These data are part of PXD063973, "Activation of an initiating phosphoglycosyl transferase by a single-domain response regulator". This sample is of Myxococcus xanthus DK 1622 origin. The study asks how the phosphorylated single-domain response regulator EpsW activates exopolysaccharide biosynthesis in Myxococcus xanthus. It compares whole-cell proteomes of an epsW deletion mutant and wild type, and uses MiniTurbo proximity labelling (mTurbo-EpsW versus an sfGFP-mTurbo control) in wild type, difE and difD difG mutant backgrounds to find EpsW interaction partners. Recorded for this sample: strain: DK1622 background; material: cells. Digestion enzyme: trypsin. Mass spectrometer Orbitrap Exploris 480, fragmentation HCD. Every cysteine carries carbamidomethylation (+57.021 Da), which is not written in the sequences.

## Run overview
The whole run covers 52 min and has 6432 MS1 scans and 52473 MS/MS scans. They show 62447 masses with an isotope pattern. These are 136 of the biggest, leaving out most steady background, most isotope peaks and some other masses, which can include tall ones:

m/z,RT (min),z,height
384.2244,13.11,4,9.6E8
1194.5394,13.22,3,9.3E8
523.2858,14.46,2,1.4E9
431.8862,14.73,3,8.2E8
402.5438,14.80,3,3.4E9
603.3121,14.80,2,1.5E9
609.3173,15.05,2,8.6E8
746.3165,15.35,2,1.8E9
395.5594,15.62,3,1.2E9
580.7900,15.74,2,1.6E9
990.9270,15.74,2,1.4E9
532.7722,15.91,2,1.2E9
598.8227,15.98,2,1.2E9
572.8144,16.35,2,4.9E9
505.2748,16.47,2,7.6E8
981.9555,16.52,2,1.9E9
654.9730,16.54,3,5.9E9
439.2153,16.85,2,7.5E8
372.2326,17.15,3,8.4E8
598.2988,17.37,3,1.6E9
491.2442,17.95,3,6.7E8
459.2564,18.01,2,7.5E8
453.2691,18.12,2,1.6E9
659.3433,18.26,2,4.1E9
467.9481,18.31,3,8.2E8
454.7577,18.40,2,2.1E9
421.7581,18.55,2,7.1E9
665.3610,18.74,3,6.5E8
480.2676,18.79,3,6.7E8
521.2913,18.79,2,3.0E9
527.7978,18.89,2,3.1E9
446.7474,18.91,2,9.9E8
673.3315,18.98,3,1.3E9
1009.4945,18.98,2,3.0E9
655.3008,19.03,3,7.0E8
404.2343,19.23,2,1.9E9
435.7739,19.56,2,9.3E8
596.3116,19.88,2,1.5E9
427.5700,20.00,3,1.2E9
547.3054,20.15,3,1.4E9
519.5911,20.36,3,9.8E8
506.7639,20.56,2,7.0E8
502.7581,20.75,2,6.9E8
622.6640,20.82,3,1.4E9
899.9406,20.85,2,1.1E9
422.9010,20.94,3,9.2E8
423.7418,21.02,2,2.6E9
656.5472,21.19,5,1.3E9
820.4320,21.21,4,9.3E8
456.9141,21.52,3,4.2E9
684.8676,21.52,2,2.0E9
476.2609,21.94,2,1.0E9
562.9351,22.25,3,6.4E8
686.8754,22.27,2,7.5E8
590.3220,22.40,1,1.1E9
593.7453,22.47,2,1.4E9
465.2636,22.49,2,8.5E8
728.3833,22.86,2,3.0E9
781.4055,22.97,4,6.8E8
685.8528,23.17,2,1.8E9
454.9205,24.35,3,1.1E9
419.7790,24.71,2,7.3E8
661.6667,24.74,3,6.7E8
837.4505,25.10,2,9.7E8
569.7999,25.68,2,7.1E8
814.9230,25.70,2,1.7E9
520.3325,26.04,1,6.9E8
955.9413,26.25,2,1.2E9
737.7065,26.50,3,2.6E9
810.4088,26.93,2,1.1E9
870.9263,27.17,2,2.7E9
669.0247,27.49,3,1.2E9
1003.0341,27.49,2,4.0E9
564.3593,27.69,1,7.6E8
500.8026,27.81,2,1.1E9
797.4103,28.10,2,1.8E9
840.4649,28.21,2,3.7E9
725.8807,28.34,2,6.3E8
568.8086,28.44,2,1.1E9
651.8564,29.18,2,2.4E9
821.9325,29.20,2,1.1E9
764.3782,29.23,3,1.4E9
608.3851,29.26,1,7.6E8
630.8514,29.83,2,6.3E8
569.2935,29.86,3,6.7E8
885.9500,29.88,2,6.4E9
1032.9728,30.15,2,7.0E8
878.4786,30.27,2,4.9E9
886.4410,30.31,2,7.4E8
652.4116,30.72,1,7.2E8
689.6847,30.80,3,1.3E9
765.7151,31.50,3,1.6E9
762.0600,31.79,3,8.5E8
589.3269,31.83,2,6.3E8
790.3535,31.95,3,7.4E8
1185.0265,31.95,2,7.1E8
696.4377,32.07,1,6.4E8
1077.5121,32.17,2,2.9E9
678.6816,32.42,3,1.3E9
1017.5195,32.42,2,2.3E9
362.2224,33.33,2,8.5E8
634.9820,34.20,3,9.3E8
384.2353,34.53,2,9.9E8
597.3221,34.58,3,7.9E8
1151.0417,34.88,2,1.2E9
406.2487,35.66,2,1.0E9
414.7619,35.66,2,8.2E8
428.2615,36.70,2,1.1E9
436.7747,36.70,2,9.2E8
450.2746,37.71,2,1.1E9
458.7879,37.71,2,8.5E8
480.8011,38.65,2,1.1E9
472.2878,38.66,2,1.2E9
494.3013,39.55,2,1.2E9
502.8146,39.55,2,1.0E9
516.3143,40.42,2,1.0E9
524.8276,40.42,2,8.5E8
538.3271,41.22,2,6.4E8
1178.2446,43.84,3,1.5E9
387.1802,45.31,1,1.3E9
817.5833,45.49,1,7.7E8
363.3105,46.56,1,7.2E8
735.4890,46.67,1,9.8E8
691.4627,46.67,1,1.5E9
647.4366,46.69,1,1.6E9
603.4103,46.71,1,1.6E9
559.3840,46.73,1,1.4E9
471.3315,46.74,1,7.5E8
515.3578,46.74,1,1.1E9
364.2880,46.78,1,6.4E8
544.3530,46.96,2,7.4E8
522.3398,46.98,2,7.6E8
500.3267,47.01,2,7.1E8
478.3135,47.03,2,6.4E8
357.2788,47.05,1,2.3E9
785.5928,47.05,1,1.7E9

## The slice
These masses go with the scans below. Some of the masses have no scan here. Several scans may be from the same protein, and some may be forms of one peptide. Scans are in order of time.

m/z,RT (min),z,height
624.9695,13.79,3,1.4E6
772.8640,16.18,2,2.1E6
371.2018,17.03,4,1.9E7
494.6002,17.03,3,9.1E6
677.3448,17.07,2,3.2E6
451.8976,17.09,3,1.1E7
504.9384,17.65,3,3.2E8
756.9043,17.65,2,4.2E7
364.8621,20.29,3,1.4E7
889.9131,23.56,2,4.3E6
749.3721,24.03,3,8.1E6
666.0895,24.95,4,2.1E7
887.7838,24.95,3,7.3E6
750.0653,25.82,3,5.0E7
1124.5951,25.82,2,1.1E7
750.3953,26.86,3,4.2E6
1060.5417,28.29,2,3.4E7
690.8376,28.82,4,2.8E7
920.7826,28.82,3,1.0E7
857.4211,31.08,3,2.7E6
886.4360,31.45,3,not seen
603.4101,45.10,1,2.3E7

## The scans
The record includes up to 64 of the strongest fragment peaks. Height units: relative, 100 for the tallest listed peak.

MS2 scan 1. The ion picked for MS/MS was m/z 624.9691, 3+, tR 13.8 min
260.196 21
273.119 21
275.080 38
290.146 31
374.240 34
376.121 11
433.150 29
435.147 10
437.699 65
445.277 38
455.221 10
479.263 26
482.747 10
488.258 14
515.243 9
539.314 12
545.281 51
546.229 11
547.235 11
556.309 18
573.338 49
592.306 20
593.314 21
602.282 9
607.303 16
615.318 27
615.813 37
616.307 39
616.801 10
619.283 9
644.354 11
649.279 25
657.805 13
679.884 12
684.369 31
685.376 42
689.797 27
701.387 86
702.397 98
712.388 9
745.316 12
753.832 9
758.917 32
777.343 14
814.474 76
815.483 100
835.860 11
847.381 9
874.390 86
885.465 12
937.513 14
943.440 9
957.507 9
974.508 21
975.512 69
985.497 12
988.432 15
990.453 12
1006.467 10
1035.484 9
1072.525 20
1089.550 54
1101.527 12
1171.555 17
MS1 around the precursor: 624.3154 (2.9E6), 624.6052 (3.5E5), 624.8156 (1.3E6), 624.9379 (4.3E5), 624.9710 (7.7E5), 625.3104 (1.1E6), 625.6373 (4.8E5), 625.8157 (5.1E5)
Peak assignments:
ion	m/z
y5+	649.279
y6+ +Q	777.343
y7+ +P	874.390
y7++	437.699
y8+ +N	988.432
b5+	515.243
b6+ +S	602.282
b9+ +VLA	885.465
y4-NH3++	273.119
Best hit: AEKDASVLANPQSEEER [high]
Looks chimeric with: SANCLQQANIK, charge 2, m/z 623.82; its peaks: y2+ 260.196, y3+ 374.240, b4+ 433.150, y4+ 445.277, y5+ 573.338, y7+ 814.474, y8+ 974.508

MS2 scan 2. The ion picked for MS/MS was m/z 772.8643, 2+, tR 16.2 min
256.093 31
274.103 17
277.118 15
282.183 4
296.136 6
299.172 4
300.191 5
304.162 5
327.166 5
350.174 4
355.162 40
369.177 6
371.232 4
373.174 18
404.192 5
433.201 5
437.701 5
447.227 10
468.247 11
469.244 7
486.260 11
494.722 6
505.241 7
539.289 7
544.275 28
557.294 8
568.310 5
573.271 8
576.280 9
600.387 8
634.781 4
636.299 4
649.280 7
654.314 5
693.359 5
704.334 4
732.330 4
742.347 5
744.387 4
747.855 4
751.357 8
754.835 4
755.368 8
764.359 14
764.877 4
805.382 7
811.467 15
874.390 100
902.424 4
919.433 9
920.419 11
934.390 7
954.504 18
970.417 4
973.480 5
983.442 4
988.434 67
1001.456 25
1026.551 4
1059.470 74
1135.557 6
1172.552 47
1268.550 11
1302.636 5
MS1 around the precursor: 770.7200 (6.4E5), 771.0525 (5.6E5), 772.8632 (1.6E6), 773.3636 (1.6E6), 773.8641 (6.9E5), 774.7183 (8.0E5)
Against scan 1, the neutral mass is about 328.17 Da lighter. The peaks in common include scan 1's y5+, y7+, y7++ and y8+. Moved by the same mass: scan 1's b6+ to 274.103 (b3+ here), b9+ to 557.294 (b6+ here).
Peak assignments:
ion	m/z
y2+ +ER	304.162
y3+ +E	433.201
y5+ +SE	649.280
y7+ +PQ	874.390
y7++	437.701
y8+ +N	988.434
y8++	494.722
y9+ +A	1059.470
y10+ +L	1172.552
b3+ +DAS	274.103
b4+ +V	373.174
b5+ +L	486.260
b6+ +A	557.294
y8-H2O+	970.417
b3-H2O+	256.093
b4-H2O+	355.162
b5-H2O+	468.247
b6-H2O+	539.289
b7-NH3+	654.314
b8-NH3+	751.357
precursor-NH3++	764.359
internal-SVL-H2O	282.183
internal-LAN	299.172
internal-SVL	300.191
internal-ASVL	371.232
Best hit: DASVLANPQSEEER [very high]
Looks chimeric with: ERETESPATPPPAY, charge 2, m/z 772.87; its peaks: y3+ 350.174, y4+ 447.227, y5+ 544.275, b9+ 1001.456

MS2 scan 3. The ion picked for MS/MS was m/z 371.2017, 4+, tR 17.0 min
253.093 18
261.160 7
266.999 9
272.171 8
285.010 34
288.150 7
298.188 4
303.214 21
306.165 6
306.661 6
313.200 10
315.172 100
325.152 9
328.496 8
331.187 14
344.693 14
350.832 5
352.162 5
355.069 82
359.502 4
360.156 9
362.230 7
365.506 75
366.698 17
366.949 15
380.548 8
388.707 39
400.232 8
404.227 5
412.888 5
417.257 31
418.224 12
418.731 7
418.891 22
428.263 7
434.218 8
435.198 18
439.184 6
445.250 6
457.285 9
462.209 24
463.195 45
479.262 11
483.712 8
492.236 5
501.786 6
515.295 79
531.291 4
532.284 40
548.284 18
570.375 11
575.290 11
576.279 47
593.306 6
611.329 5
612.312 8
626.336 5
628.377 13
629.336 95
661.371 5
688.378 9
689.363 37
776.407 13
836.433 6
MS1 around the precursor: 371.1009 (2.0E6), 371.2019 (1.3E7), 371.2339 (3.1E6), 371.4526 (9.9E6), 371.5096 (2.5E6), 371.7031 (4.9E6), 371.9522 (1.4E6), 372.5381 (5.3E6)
Peak assignments:
ion	m/z
y2+ +KR	303.214
y3+ +N	417.257
y4+ +D	532.284
y5+ +P	629.336
y5++	315.172
y6+ +F	776.407
y6++	388.707
y7++ +I	445.250
y8++ +I	501.786
y9+++ +H	380.548
y10+++ +D	418.891
b5+	593.306
y3-NH3+	400.232
y5-H2O+	611.329
y5-NH3+	612.312
y5-H2O++	306.165
y5-NH3++	306.661
b3-H2O+	325.152
b4-H2O+	462.209
b4-NH3+	463.195
b5-H2O+	575.290
b5-NH3+	576.279
b5-H2O++	288.150
b6-H2O+	688.378
b6-NH3+	689.363
b6-H2O++	344.693
b7-NH3+	836.433
b7-H2O++	418.224
precursor-H2O++++	366.698
precursor-NH3++++	366.949
internal-DH	253.093
internal-IF	261.160
internal-VDH	352.162
internal-FPD	360.156
internal-DHII	479.262
Best hit: QVDHIIFPDNKR [very high]

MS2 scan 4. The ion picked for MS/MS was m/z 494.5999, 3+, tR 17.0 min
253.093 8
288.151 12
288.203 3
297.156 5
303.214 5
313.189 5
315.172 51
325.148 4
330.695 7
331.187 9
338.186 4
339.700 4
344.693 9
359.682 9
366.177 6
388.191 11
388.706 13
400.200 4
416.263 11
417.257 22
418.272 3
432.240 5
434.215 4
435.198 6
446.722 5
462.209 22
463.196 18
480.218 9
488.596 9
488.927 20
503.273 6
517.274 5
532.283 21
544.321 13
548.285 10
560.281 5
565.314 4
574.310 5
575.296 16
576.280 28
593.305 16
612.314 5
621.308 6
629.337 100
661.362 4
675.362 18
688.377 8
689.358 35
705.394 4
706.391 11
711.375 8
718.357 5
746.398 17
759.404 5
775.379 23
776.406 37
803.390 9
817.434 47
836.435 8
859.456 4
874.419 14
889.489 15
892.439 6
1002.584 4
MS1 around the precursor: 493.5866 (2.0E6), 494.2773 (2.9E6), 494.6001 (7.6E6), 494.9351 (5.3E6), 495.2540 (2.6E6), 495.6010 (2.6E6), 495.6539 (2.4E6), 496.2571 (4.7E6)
The same neutral mass as scan 3, in a different charge state and at about the same time. Shared peaks include that scan's b5+, y2+, y3+, y4+, y5+, y5++, y6+ and y6++.
Peak assignments:
ion	m/z
y2+ +KR	303.214
y3+ +N	417.257
y4+ +D	532.283
y5+ +P	629.337
y5++	315.172
y6+ +F	776.406
y6++	388.706
y7+ +I	889.489
b4+	480.218
b5+ +I	593.305
b5++	297.156
b6+ +I	706.391
y5-NH3+	612.314
b3-H2O+	325.148
b4-H2O+	462.209
b4-NH3+	463.196
b5-H2O+	575.296
b5-NH3+	576.280
b5-H2O++	288.151
b6-H2O+	688.377
b6-NH3+	689.358
b6-H2O++	344.693
b7-NH3+	836.435
a5+	565.314
precursor-H2O+++	488.596
precursor-NH3+++	488.927
internal-DH	253.093
internal-DHI	366.177
Best hit: QVDHIIFPDNKR [very high]

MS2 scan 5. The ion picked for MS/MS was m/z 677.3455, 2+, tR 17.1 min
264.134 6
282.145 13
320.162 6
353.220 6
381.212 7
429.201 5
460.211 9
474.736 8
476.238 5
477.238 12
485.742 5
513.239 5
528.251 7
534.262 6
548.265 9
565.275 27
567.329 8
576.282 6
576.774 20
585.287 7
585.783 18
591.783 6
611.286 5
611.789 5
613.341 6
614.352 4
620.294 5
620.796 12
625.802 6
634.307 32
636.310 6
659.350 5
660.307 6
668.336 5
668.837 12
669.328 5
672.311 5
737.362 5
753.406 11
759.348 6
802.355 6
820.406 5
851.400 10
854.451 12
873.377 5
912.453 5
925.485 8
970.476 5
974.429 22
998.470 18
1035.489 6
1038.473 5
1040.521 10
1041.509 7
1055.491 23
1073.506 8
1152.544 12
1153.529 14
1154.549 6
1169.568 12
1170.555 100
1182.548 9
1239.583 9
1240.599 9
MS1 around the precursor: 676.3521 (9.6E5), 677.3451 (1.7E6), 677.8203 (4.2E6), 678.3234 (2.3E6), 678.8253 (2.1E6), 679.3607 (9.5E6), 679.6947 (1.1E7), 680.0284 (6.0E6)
Peak assignments:
ion	m/z
y4+	567.329
y5+ +W	753.406
y6+ +T	854.451
y7+ +A	925.485
y8+ +D	1040.521
y9+ +E	1169.568
y9++	585.287
y10+ +A	1240.599
y10++	620.796
b4+	429.201
y9-NH3+	1152.544
y9-H2O++	576.282
y9-NH3++	576.774
y10-H2O++	611.789
precursor-H2O++	668.336
precursor-NH3++	668.837
Best hit: LAEDATWYTRK [very high]

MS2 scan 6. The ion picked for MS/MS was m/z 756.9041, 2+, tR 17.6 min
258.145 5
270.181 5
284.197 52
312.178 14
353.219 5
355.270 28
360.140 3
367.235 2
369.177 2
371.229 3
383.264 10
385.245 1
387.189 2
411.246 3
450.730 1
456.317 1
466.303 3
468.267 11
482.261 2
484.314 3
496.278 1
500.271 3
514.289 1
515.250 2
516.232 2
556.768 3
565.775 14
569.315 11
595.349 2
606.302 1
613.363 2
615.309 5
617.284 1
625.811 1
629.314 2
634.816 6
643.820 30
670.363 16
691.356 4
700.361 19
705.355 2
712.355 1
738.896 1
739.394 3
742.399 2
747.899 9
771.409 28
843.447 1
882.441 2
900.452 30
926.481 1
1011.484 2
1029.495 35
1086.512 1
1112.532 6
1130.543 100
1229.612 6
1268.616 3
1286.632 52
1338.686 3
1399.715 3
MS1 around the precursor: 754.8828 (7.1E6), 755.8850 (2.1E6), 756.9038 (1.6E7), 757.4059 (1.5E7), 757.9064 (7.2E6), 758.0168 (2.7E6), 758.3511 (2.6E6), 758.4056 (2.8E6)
Peak assignments:
ion	m/z
y2+ +HR	312.178
y3+ +V	411.246
y4+ +G	468.267
y5+ +T	569.315
y6+ +T	670.363
y7+ +T	771.409
y8+ +E	900.452
y8++	450.730
y9+ +E	1029.495
y9++	515.250
y10+ +T	1130.543
y10++	565.775
y11+ +V	1229.612
y11++	615.309
y12+ +G	1286.632
y12++	643.820
y13+ +L	1399.715
y13++	700.361
b3+ +ILG	284.197
b4+ +V	383.264
b5+ +T	484.314
b7+ +EE	742.399
b8+ +T	843.447
b13+	1338.686
y8-H2O+	882.441
y9-H2O+	1011.484
y10-H2O+	1112.532
y10-H2O++	556.768
y11-H2O++	606.302
y12-H2O+	1268.616
y12-H2O++	634.816
y13-H2O++	691.356
b5-H2O+	466.303
b6-H2O+	595.349
b9-H2O+	926.481
a4+	355.270
a5+	456.317
precursor-H2O++	747.899
internal-GVT	258.145
internal-LGV	270.181
internal-TEE	360.140
internal-LGVT	371.229
internal-GVTE	387.189
Best hit: ILGVTEETTTGVHR [very high]

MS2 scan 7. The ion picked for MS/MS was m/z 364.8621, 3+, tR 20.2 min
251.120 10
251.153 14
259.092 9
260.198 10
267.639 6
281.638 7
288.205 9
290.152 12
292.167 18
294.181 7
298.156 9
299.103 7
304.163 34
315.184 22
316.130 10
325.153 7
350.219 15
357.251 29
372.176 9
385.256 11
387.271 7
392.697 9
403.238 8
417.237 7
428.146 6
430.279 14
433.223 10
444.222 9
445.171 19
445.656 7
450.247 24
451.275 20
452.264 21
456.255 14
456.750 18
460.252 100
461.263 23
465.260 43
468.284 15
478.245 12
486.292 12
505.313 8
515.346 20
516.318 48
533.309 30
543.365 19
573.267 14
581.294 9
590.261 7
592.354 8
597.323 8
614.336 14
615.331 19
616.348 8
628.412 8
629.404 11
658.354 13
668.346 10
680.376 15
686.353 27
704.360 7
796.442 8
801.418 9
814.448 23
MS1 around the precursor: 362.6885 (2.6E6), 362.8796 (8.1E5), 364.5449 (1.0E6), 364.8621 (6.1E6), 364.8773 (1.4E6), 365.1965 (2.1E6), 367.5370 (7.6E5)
Peak assignments:
ion	m/z
y3+ +IKP	357.251
y4+ +E	486.292
y5+ +E	615.331
y6+ +W	801.418
y7++ +K	465.260
b2+ +YK	292.167
b3+ +W	478.245
y4-H2O+	468.284
y5-H2O+	597.323
y6-NH3++	392.697
y7-H2O++	456.255
y7-NH3++	456.750
b4-NH3+	590.261
a3+	450.247
internal-EEI	372.176
internal-KWE	444.222
internal-WEE	445.171
internal-KWEE	573.267
Best hit: YKWEEIKP [very high]

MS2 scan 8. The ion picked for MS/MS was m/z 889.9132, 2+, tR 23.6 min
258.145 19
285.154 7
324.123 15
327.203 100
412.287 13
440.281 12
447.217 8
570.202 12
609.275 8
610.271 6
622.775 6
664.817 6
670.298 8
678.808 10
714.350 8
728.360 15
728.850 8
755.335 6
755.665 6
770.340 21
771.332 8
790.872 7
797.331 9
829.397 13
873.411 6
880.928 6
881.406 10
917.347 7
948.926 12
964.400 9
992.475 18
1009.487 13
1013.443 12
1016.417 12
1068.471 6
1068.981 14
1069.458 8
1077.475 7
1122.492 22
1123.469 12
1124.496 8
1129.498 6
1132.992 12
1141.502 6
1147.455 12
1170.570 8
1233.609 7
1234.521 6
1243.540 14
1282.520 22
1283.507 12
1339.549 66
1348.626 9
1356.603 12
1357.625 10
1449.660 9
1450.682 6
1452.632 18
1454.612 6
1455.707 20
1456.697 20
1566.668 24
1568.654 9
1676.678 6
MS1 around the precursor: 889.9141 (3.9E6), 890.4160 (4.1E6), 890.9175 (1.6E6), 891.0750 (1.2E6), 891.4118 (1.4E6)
Peak assignments:
ion	m/z
y3+ +MSS	324.123
y7+	770.340
y11+	1122.492
y12+ +C	1282.520
y13+ +G	1339.549
y14+ +L	1452.632
y15+ +N	1566.668
b3+ +LVN	327.203
b4+ +L	440.281
b7+ +GCG	714.350
b10+ +TGH	1009.487
b14+	1455.707
b14++	728.360
b10-NH3+	992.475
precursor-NH3++	881.406
internal-NLG	285.154
Best hit: LVNLGCGTGHPSYVMSS [very high]

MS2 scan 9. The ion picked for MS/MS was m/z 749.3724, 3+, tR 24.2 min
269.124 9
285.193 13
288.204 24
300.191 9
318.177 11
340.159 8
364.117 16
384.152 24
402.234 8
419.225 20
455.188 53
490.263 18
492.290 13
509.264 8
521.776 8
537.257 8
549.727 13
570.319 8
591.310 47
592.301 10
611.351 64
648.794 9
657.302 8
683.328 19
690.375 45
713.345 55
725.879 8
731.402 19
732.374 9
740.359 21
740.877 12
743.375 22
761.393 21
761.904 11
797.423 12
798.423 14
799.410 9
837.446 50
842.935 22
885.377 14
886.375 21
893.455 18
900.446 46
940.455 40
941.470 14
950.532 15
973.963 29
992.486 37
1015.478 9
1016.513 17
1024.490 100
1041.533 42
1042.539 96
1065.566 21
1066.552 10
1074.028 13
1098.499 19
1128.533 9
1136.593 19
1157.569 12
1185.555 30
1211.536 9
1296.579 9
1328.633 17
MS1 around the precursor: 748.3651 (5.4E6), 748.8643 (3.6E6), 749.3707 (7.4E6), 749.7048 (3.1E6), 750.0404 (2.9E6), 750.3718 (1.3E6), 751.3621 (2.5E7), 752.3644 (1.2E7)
Peak assignments:
ion	m/z
y3+ +GNK	318.177
y4+ +T	419.225
y5+ +A	490.263
y6+ +T	591.310
y7+ +V	690.375
y8+ +F	837.446
y9+ +I	950.532
y10+ +D	1065.566
y11+ +A	1136.593
y14++ +ADK	725.879
y15++ +A	761.393
y16++ +Y	842.935
y17++ +D	900.446
y18++ +M(ox)	973.963
y19++ +T	1024.490
y19+++	683.328
y20++ +V	1074.028
b3+ +VVT	300.191
b12+	1296.579
b12++	648.794
y19-CH4SO++	992.486
y19-H2O++	1015.478
precursor-H2O+++	743.375
internal-TM(ox)D	364.117
Best hit: VVTM(ox)DYAADKADIFVTATGNK [very high]

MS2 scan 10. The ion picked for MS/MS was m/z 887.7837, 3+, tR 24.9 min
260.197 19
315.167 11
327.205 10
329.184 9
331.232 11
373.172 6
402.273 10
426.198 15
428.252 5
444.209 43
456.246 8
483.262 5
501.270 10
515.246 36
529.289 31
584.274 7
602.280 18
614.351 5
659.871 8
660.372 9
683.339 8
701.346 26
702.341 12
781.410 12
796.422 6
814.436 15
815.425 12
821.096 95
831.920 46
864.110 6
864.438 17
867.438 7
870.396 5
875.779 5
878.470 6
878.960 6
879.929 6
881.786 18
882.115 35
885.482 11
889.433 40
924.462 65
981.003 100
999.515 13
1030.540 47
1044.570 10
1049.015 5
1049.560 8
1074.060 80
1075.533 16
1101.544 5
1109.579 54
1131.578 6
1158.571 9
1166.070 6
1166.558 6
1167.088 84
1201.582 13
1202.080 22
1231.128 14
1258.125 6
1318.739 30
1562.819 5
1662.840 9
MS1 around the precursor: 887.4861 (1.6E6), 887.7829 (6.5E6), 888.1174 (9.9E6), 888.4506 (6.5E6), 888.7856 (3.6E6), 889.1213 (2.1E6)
Relative to scan 1, the neutral mass is about 788.44 Da heavier. The peaks in common include scan 1's b5+, b6+ and b9+. Moved by the same mass, divided by the ion's charge: that scan's y7+ to 1662.840 (y14+ here), y7++ to 831.920 (y14++ here).
Peak assignments:
ion	m/z
y2+ +IK	260.197
y3+ +A	331.232
y4+ +A	402.273
y14+	1662.840
y14++	831.920
y16++ +AN	924.462
y17++ +L	981.003
y18++ +V	1030.540
y19++ +S	1074.060
y20++ +A	1109.579
y21++ +D	1167.088
y22++ +K	1231.128
y22+++	821.096
y23+++ +E	864.110
b3+ +AEK	329.184
b4+ +D	444.209
b5+ +A	515.246
b6+ +S	602.280
b7+ +V	701.346
b8+ +L	814.436
b9+ +A	885.482
b10+ +N	999.515
b19++	1049.015
b21++ +YA	1166.070
b22++ +A	1201.582
b23++ +I	1258.125
y15-H2O++	879.929
y21-NH3++	1158.571
b4-H2O+	426.198
b6-H2O+	584.274
b7-H2O+	683.339
b8-H2O+	796.422
precursor-H2O+++	881.786
precursor-NH3+++	882.115
internal-KDA	315.167
internal-EKD	373.172
y23+++ M+1	864.438
b22++ M+1	1202.080
Best hit: AEKDASVLANPQSEEERELYAAIK [very high]

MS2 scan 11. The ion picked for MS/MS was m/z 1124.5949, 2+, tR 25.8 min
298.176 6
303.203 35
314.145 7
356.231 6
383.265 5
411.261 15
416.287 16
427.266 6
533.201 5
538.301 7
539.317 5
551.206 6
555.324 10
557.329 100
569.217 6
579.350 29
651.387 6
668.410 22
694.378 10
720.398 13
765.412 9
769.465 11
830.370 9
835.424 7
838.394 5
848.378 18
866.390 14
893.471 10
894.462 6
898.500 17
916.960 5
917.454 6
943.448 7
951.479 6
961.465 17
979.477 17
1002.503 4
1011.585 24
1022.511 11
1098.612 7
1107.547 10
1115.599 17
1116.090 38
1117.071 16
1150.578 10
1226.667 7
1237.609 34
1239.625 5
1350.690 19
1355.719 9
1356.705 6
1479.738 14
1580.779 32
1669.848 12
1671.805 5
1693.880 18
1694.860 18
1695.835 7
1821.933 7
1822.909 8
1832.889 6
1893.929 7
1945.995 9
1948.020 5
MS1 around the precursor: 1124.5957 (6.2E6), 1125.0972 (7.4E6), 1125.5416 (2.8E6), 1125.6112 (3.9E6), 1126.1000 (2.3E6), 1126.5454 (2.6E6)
Peak assignments:
ion	m/z
y3+ +GVK	303.203
y4+ +I	416.287
y5+ +Y	579.350
y6+ +D	694.378
y7+ +A	765.412
y8+ +Q	893.471
y9+ +E	1022.511
y10+ +Q	1150.578
y11+ +S	1237.609
y12+ +L	1350.690
y13+ +E	1479.738
y14+ +T	1580.779
y15+ +L	1693.880
y16+ +Q	1821.933
b3+ +KLN	356.231
b4+ +A	427.266
b5+ +Q	555.324
b6+ +L	668.410
b7+ +T	769.465
b8+ +E	898.500
b9+ +L	1011.585
b10+ +S	1098.612
b11+ +Q	1226.667
b12+ +E	1355.719
b15+ +QAD	1669.848
b15++	835.424
b16+ +Y	1832.889
b16++	916.960
b17+ +I	1945.995
b5-NH3+	538.301
b6-NH3+	651.387
precursor-H2O++	1115.599
precursor-NH3++	1116.090
internal-NAQ	314.145
b16++ M+1	917.454
Best hit: KLNAQLTELSQEQADYIGVK [very high]

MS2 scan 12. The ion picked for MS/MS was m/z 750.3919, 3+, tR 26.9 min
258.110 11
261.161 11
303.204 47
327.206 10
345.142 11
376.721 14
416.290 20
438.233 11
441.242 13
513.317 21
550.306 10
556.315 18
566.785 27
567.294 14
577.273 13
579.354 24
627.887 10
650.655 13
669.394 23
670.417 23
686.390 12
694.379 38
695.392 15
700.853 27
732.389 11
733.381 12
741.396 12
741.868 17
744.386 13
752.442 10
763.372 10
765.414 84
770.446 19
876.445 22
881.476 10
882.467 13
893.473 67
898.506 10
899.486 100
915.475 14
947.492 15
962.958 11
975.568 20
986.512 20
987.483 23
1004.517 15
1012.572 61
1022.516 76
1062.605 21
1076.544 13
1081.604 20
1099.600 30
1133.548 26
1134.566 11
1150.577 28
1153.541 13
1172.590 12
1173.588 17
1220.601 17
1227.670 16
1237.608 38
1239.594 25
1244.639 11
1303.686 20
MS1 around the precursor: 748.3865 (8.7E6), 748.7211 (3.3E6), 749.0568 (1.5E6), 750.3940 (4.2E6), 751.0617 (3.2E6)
Relative to scan 11, the neutral mass is about 0.98 Da heavier. Shared peaks include that scan's y4+, y5+, y6+, y7+, y8+, y9+, y10+ and y11+. Moved by the same mass: that scan's b5+ to 556.315, b6+ to 669.394, b7+ to 770.446, b8+ to 899.486, b9+ to 1012.572.
Peak assignments:
ion	m/z
y3+ +GVK	303.204
y4+ +I	416.290
y5+ +Y	579.354
y6+ +D	694.379
y7+ +A	765.414
y8+ +Q	893.473
y9+ +E	1022.516
y10+ +Q	1150.577
y11+ +S	1237.608
y18++	1004.517
b5+	556.315
b6+ +L	669.394
b7+ +T	770.446
b8+ +E	899.486
b9+ +L	1012.572
b10+ +S	1099.600
b10++	550.306
b11+ +Q	1227.670
y8-NH3+	876.445
y8-H2O++	438.233
y10-NH3+	1133.548
y10-H2O++	566.785
y11-NH3+	1220.601
b7-H2O+	752.442
b7-H2O++	376.721
b8-H2O+	881.476
b8-NH3+	882.467
b8-H2O++	441.242
b10-H2O+	1081.604
precursor-H2O+++	744.386
internal-QE	258.110
internal-SQE	345.142
Best hit: KLN(deam)AQLTELSQEQADYIGVK [high]; or KLNAQ(deam)LTELSQEQADYIGVK [very low]
The peaks do not settle the modification site.

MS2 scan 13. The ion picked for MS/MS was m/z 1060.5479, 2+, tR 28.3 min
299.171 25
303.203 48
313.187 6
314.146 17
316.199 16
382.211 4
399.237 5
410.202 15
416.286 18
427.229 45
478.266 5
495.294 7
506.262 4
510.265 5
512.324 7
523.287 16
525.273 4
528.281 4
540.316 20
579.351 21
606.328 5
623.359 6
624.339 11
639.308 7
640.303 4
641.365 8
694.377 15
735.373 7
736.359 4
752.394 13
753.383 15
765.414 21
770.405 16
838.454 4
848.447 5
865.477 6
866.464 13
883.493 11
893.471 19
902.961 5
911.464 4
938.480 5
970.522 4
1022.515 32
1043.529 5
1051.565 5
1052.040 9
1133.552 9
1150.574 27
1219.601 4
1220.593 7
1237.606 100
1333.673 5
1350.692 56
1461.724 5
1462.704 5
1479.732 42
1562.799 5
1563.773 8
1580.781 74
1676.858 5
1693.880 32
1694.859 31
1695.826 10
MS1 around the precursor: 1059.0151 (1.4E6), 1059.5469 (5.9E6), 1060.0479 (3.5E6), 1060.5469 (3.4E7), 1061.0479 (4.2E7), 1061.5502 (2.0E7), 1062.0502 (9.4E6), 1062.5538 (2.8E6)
Against scan 11, this peptide measures about 128.09 Da lighter. The peaks in common include that scan's y8+, y9+, y10+, y11+, y12+, y13+, y14+ and y15+. Shifted by that mass: that scan's b4+ to 299.171 (b3+ here), b5+ to 427.229 (b4+ here), b6+ to 540.316 (b5+ here), b7+ to 641.365 (b6+ here), b8+ to 770.405 (b7+ here).
Peak assignments:
ion	m/z
y3+ +GVK	303.203
y4+ +I	416.286
y5+ +Y	579.351
y6+ +D	694.377
y7+ +A	765.414
y8+ +Q	893.471
y9+ +E	1022.515
y10+ +Q	1150.574
y11+ +S	1237.606
y12+ +L	1350.692
y13+ +E	1479.732
y14+ +T	1580.781
y15+ +L	1693.880
y16++ +Q	911.464
b3+ +LNA	299.171
b4+ +Q	427.229
b5+ +L	540.316
b6+ +T	641.365
b7+ +E	770.405
b8+ +L	883.493
b9+ +S	970.522
y10-NH3+	1133.552
y11-H2O+	1219.601
y12-NH3+	1333.673
y13-H2O+	1461.724
y13-NH3+	1462.704
y16-NH3++	902.961
y17-NH3++	938.480
b4-NH3+	410.202
b5-NH3+	523.287
b6-NH3+	624.339
b7-H2O+	752.394
b7-NH3+	753.383
b8-H2O+	865.477
b8-NH3+	866.464
a4+	399.237
precursor-NH3++	1052.040
internal-AQL	313.187
internal-NAQ	314.146
Best hit: LNAQLTELSQEQADYIGVK [very high]

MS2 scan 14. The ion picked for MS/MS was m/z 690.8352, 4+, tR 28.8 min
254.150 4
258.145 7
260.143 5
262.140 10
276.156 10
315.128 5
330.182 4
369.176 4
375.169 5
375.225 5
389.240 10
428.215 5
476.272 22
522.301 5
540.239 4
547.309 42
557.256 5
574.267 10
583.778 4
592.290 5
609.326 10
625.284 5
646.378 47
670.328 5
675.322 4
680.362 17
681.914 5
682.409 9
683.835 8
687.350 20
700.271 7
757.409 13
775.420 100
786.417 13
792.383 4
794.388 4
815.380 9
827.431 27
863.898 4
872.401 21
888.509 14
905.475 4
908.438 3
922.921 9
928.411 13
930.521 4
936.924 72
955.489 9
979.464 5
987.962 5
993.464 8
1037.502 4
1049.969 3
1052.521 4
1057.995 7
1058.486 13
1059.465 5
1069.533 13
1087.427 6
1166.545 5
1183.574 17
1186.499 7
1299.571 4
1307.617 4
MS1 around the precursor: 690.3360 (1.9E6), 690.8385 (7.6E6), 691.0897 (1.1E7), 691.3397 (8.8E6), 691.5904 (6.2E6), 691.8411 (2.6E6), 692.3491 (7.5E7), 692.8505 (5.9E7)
Peak assignments:
ion	m/z
y2+ +EK	276.156
y3+ +L	389.240
y4+ +S	476.272
y5+ +A	547.309
y6+ +V	646.378
y7+ +E	775.420
y8+ +I	888.509
y14++	794.388
y17++ +CNI	987.962
y18++ +V	1037.502
b2+ +MK	260.143
b3+ +D	375.169
b5+ +QA	574.267
b6+ +I	687.350
b7+ +V	786.417
b14++	815.380
b15++ +N	872.401
b16++ +E	936.924
b17++ +I	993.464
b18++ +E	1057.995
b23++	1307.617
y2-H2O+	258.145
y7-H2O+	757.409
b6-NH3+	670.328
b12-H2O++	675.322
b16-NH3++	928.411
internal-DQA	315.128
internal-DQAI	428.215
Best hit: MKDQAIVCNIGHFDNEIEVASLEK [high]

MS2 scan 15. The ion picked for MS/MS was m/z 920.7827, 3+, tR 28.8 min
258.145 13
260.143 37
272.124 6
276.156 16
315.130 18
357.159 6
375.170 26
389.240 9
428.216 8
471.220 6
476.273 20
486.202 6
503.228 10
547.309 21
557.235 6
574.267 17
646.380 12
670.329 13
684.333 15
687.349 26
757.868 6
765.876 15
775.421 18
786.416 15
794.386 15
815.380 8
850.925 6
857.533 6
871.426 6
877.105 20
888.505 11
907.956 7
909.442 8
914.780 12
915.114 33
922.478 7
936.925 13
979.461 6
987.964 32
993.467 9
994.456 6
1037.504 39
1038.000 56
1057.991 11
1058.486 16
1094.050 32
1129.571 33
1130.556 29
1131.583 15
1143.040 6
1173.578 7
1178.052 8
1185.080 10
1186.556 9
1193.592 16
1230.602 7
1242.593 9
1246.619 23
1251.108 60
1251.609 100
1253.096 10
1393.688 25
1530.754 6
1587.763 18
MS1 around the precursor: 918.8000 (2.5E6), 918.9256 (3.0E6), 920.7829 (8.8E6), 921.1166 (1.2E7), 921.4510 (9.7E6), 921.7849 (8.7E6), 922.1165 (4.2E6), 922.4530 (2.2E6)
Same neutral mass as scan 14, in a different charge state and at about the same time. Shared peaks include that scan's y4+, y5+, y6+, y7+, y8+, y14++, y17++ and y18++.
Peak assignments:
ion	m/z
y2+ +EK	276.156
y3+ +L	389.240
y4+ +S	476.273
y5+ +A	547.309
y6+ +V	646.380
y7+ +E	775.421
y8+ +I	888.505
y10+ +NE	1131.583
y11+ +D	1246.619
y12+ +F	1393.688
y13+ +H	1530.754
y13++	765.876
y14+ +G	1587.763
y14++	794.386
y15++ +I	850.925
y16++ +N	907.956
y17++ +C	987.964
y18++ +V	1037.504
y19++ +I	1094.050
y20++ +A	1129.571
y21++ +Q	1193.592
y22++ +D	1251.108
y23+++ +K	877.105
b2+ +MK	260.143
b3+ +D	375.170
b4+ +Q	503.228
b5+ +A	574.267
b6+ +I	687.349
b7+ +V	786.416
b10+ +CNI	1173.578
b11+ +G	1230.602
b12++ +H	684.333
b13++ +F	757.868
b14++ +D	815.380
b16++ +NE	936.925
b17++ +I	993.467
b18++ +E	1057.991
b20++ +VA	1143.040
b21++ +S	1186.556
y2-H2O+	258.145
y17-NH3++	979.461
y21-NH3++	1185.080
y22-NH3++	1242.593
b3-H2O+	357.159
b4-NH3+	486.202
b5-NH3+	557.235
b6-NH3+	670.329
b21-NH3++	1178.052
precursor-H2O+++	914.780
precursor-NH3+++	915.114
internal-DQA	315.130
internal-DQAI	428.216
y18++ M+1	1038.000
b18++ M+1	1058.486
y22++ M+1	1251.609
Best hit: MKDQAIVCNIGHFDNEIEVASLEK [very high]

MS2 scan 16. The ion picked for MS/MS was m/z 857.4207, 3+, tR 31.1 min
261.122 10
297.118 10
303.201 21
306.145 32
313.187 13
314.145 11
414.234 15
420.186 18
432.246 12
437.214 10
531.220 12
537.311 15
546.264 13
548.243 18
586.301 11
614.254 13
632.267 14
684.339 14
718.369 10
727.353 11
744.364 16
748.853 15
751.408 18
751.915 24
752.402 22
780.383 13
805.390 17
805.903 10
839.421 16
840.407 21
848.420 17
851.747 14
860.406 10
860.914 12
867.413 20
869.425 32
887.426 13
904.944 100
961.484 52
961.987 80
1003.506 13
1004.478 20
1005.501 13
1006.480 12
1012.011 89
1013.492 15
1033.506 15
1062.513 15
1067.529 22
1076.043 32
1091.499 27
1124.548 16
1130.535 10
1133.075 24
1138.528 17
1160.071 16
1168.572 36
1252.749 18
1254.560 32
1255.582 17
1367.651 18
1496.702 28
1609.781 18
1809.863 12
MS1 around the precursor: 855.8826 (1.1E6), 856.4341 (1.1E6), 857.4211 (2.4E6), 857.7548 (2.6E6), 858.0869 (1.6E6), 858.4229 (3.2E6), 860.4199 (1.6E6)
Peak assignments:
ion	m/z
y3+ +VGK	303.201
y4+ +E	432.246
y7+ +ANY	780.383
y8+ +S	867.413
y9+ +H	1004.478
y10+ +S	1091.499
y10++	546.264
y11+ +Y	1254.560
y12+ +L	1367.651
y12++	684.339
y13+ +E	1496.702
y13++	748.853
y14+ +I	1609.781
y14++	805.390
y15++ +Q	869.425
y16++ +A	904.944
y18++ +TI	1012.011
y19++ +Q	1076.043
y20++ +N	1133.075
y21++ +A	1168.572
b3+ +SFA	306.145
b4+ +N	420.186
b5+ +Q	548.243
b9+	961.484
y4-H2O+	414.234
y15-H2O++	860.406
y15-NH3++	860.914
y18-NH3++	1003.506
y19-NH3++	1067.529
y20-NH3++	1124.548
y21-NH3++	1160.071
b5-NH3+	531.220
b6-NH3+	632.267
b7-H2O+	744.364
b16-NH3++	887.426
precursor-NH3+++	851.747
internal-IAQ	313.187
internal-ANQ	314.145
Best hit: SFANQTIAQIELYSHSANYEVGK [very high]

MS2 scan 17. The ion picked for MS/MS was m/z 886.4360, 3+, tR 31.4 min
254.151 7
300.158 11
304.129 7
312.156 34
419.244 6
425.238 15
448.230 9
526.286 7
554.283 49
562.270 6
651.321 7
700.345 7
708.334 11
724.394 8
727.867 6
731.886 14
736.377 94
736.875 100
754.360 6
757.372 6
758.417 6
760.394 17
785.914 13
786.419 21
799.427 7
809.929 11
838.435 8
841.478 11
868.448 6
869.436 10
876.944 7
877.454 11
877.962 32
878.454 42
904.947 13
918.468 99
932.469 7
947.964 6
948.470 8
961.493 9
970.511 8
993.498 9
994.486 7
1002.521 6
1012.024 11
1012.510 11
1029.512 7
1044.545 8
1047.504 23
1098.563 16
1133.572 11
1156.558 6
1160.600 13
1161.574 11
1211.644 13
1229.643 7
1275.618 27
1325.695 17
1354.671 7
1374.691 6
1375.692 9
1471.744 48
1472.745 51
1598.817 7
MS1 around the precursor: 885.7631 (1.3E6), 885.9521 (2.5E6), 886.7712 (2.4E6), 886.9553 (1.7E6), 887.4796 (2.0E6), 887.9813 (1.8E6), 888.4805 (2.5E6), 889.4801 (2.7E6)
Against scan 16, the neutral mass is about 87.05 Da heavier. The peaks in common include scan 16's y15++, y16++ and y18++.
Peak assignments:
ion	m/z
y15++	869.436
y16++ +A	904.947
y17++ +I	961.493
y18++ +T	1012.024
b11+	1161.574
b3-H2O+	304.129
Best hit: SSFANQTIAQIELYSHSANYEVGK [low]

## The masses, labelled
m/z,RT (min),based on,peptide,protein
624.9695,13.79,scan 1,AEKDASVLANPQSEEER,ahcY
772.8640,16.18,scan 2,DASVLANPQSEEER,ahcY
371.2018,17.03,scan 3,QVDHIIFPDNKR,ahcY
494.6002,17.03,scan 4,QVDHIIFPDNKR,ahcY
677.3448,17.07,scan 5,LAEDATWYTRK,ahcY
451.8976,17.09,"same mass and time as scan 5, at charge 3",LAEDATWYTRK,ahcY
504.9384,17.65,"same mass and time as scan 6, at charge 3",ILGVTEETTTGVHR,ahcY
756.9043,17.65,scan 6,ILGVTEETTTGVHR,ahcY
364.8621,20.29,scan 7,YKWEEIKP,ahcY
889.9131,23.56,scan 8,LVNLGCGTGHPSYVMSS,ahcY
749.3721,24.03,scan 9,VVTM(ox)DYAADKADIFVTATGNK,ahcY
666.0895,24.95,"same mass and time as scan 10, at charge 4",AEKDASVLANPQSEEERELYAAIK,ahcY
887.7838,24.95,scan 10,AEKDASVLANPQSEEERELYAAIK,ahcY
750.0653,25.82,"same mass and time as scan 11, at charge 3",KLNAQLTELSQEQADYIGVK,ahcY
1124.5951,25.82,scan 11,KLNAQLTELSQEQADYIGVK,ahcY
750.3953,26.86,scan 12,KLN(deam)AQLTELSQEQADYIGVK (site uncertain),ahcY
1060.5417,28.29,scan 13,LNAQLTELSQEQADYIGVK,ahcY
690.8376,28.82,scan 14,MKDQAIVCNIGHFDNEIEVASLEK,ahcY
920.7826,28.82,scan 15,MKDQAIVCNIGHFDNEIEVASLEK,ahcY
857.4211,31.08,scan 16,SFANQTIAQIELYSHSANYEVGK,ahcY
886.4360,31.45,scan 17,SSFANQTIAQIELYSHSANYEVGK (uncertain),"ahcY, if the peptide is right"
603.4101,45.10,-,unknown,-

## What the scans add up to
- Scans 1, 2, 3, 4, 5, 6, 7, 8, 9, 10, 11, 12, 13, 14, 15 and 16: 13 peptides of Adenosylhomocysteinase (ahcY, Q1CY84). These scans cover residues 155-178, 181-191, 195-208, 304-324, 335-378, 387-426 and 445-464 of its 476 residues. Scan 17 may belong here too.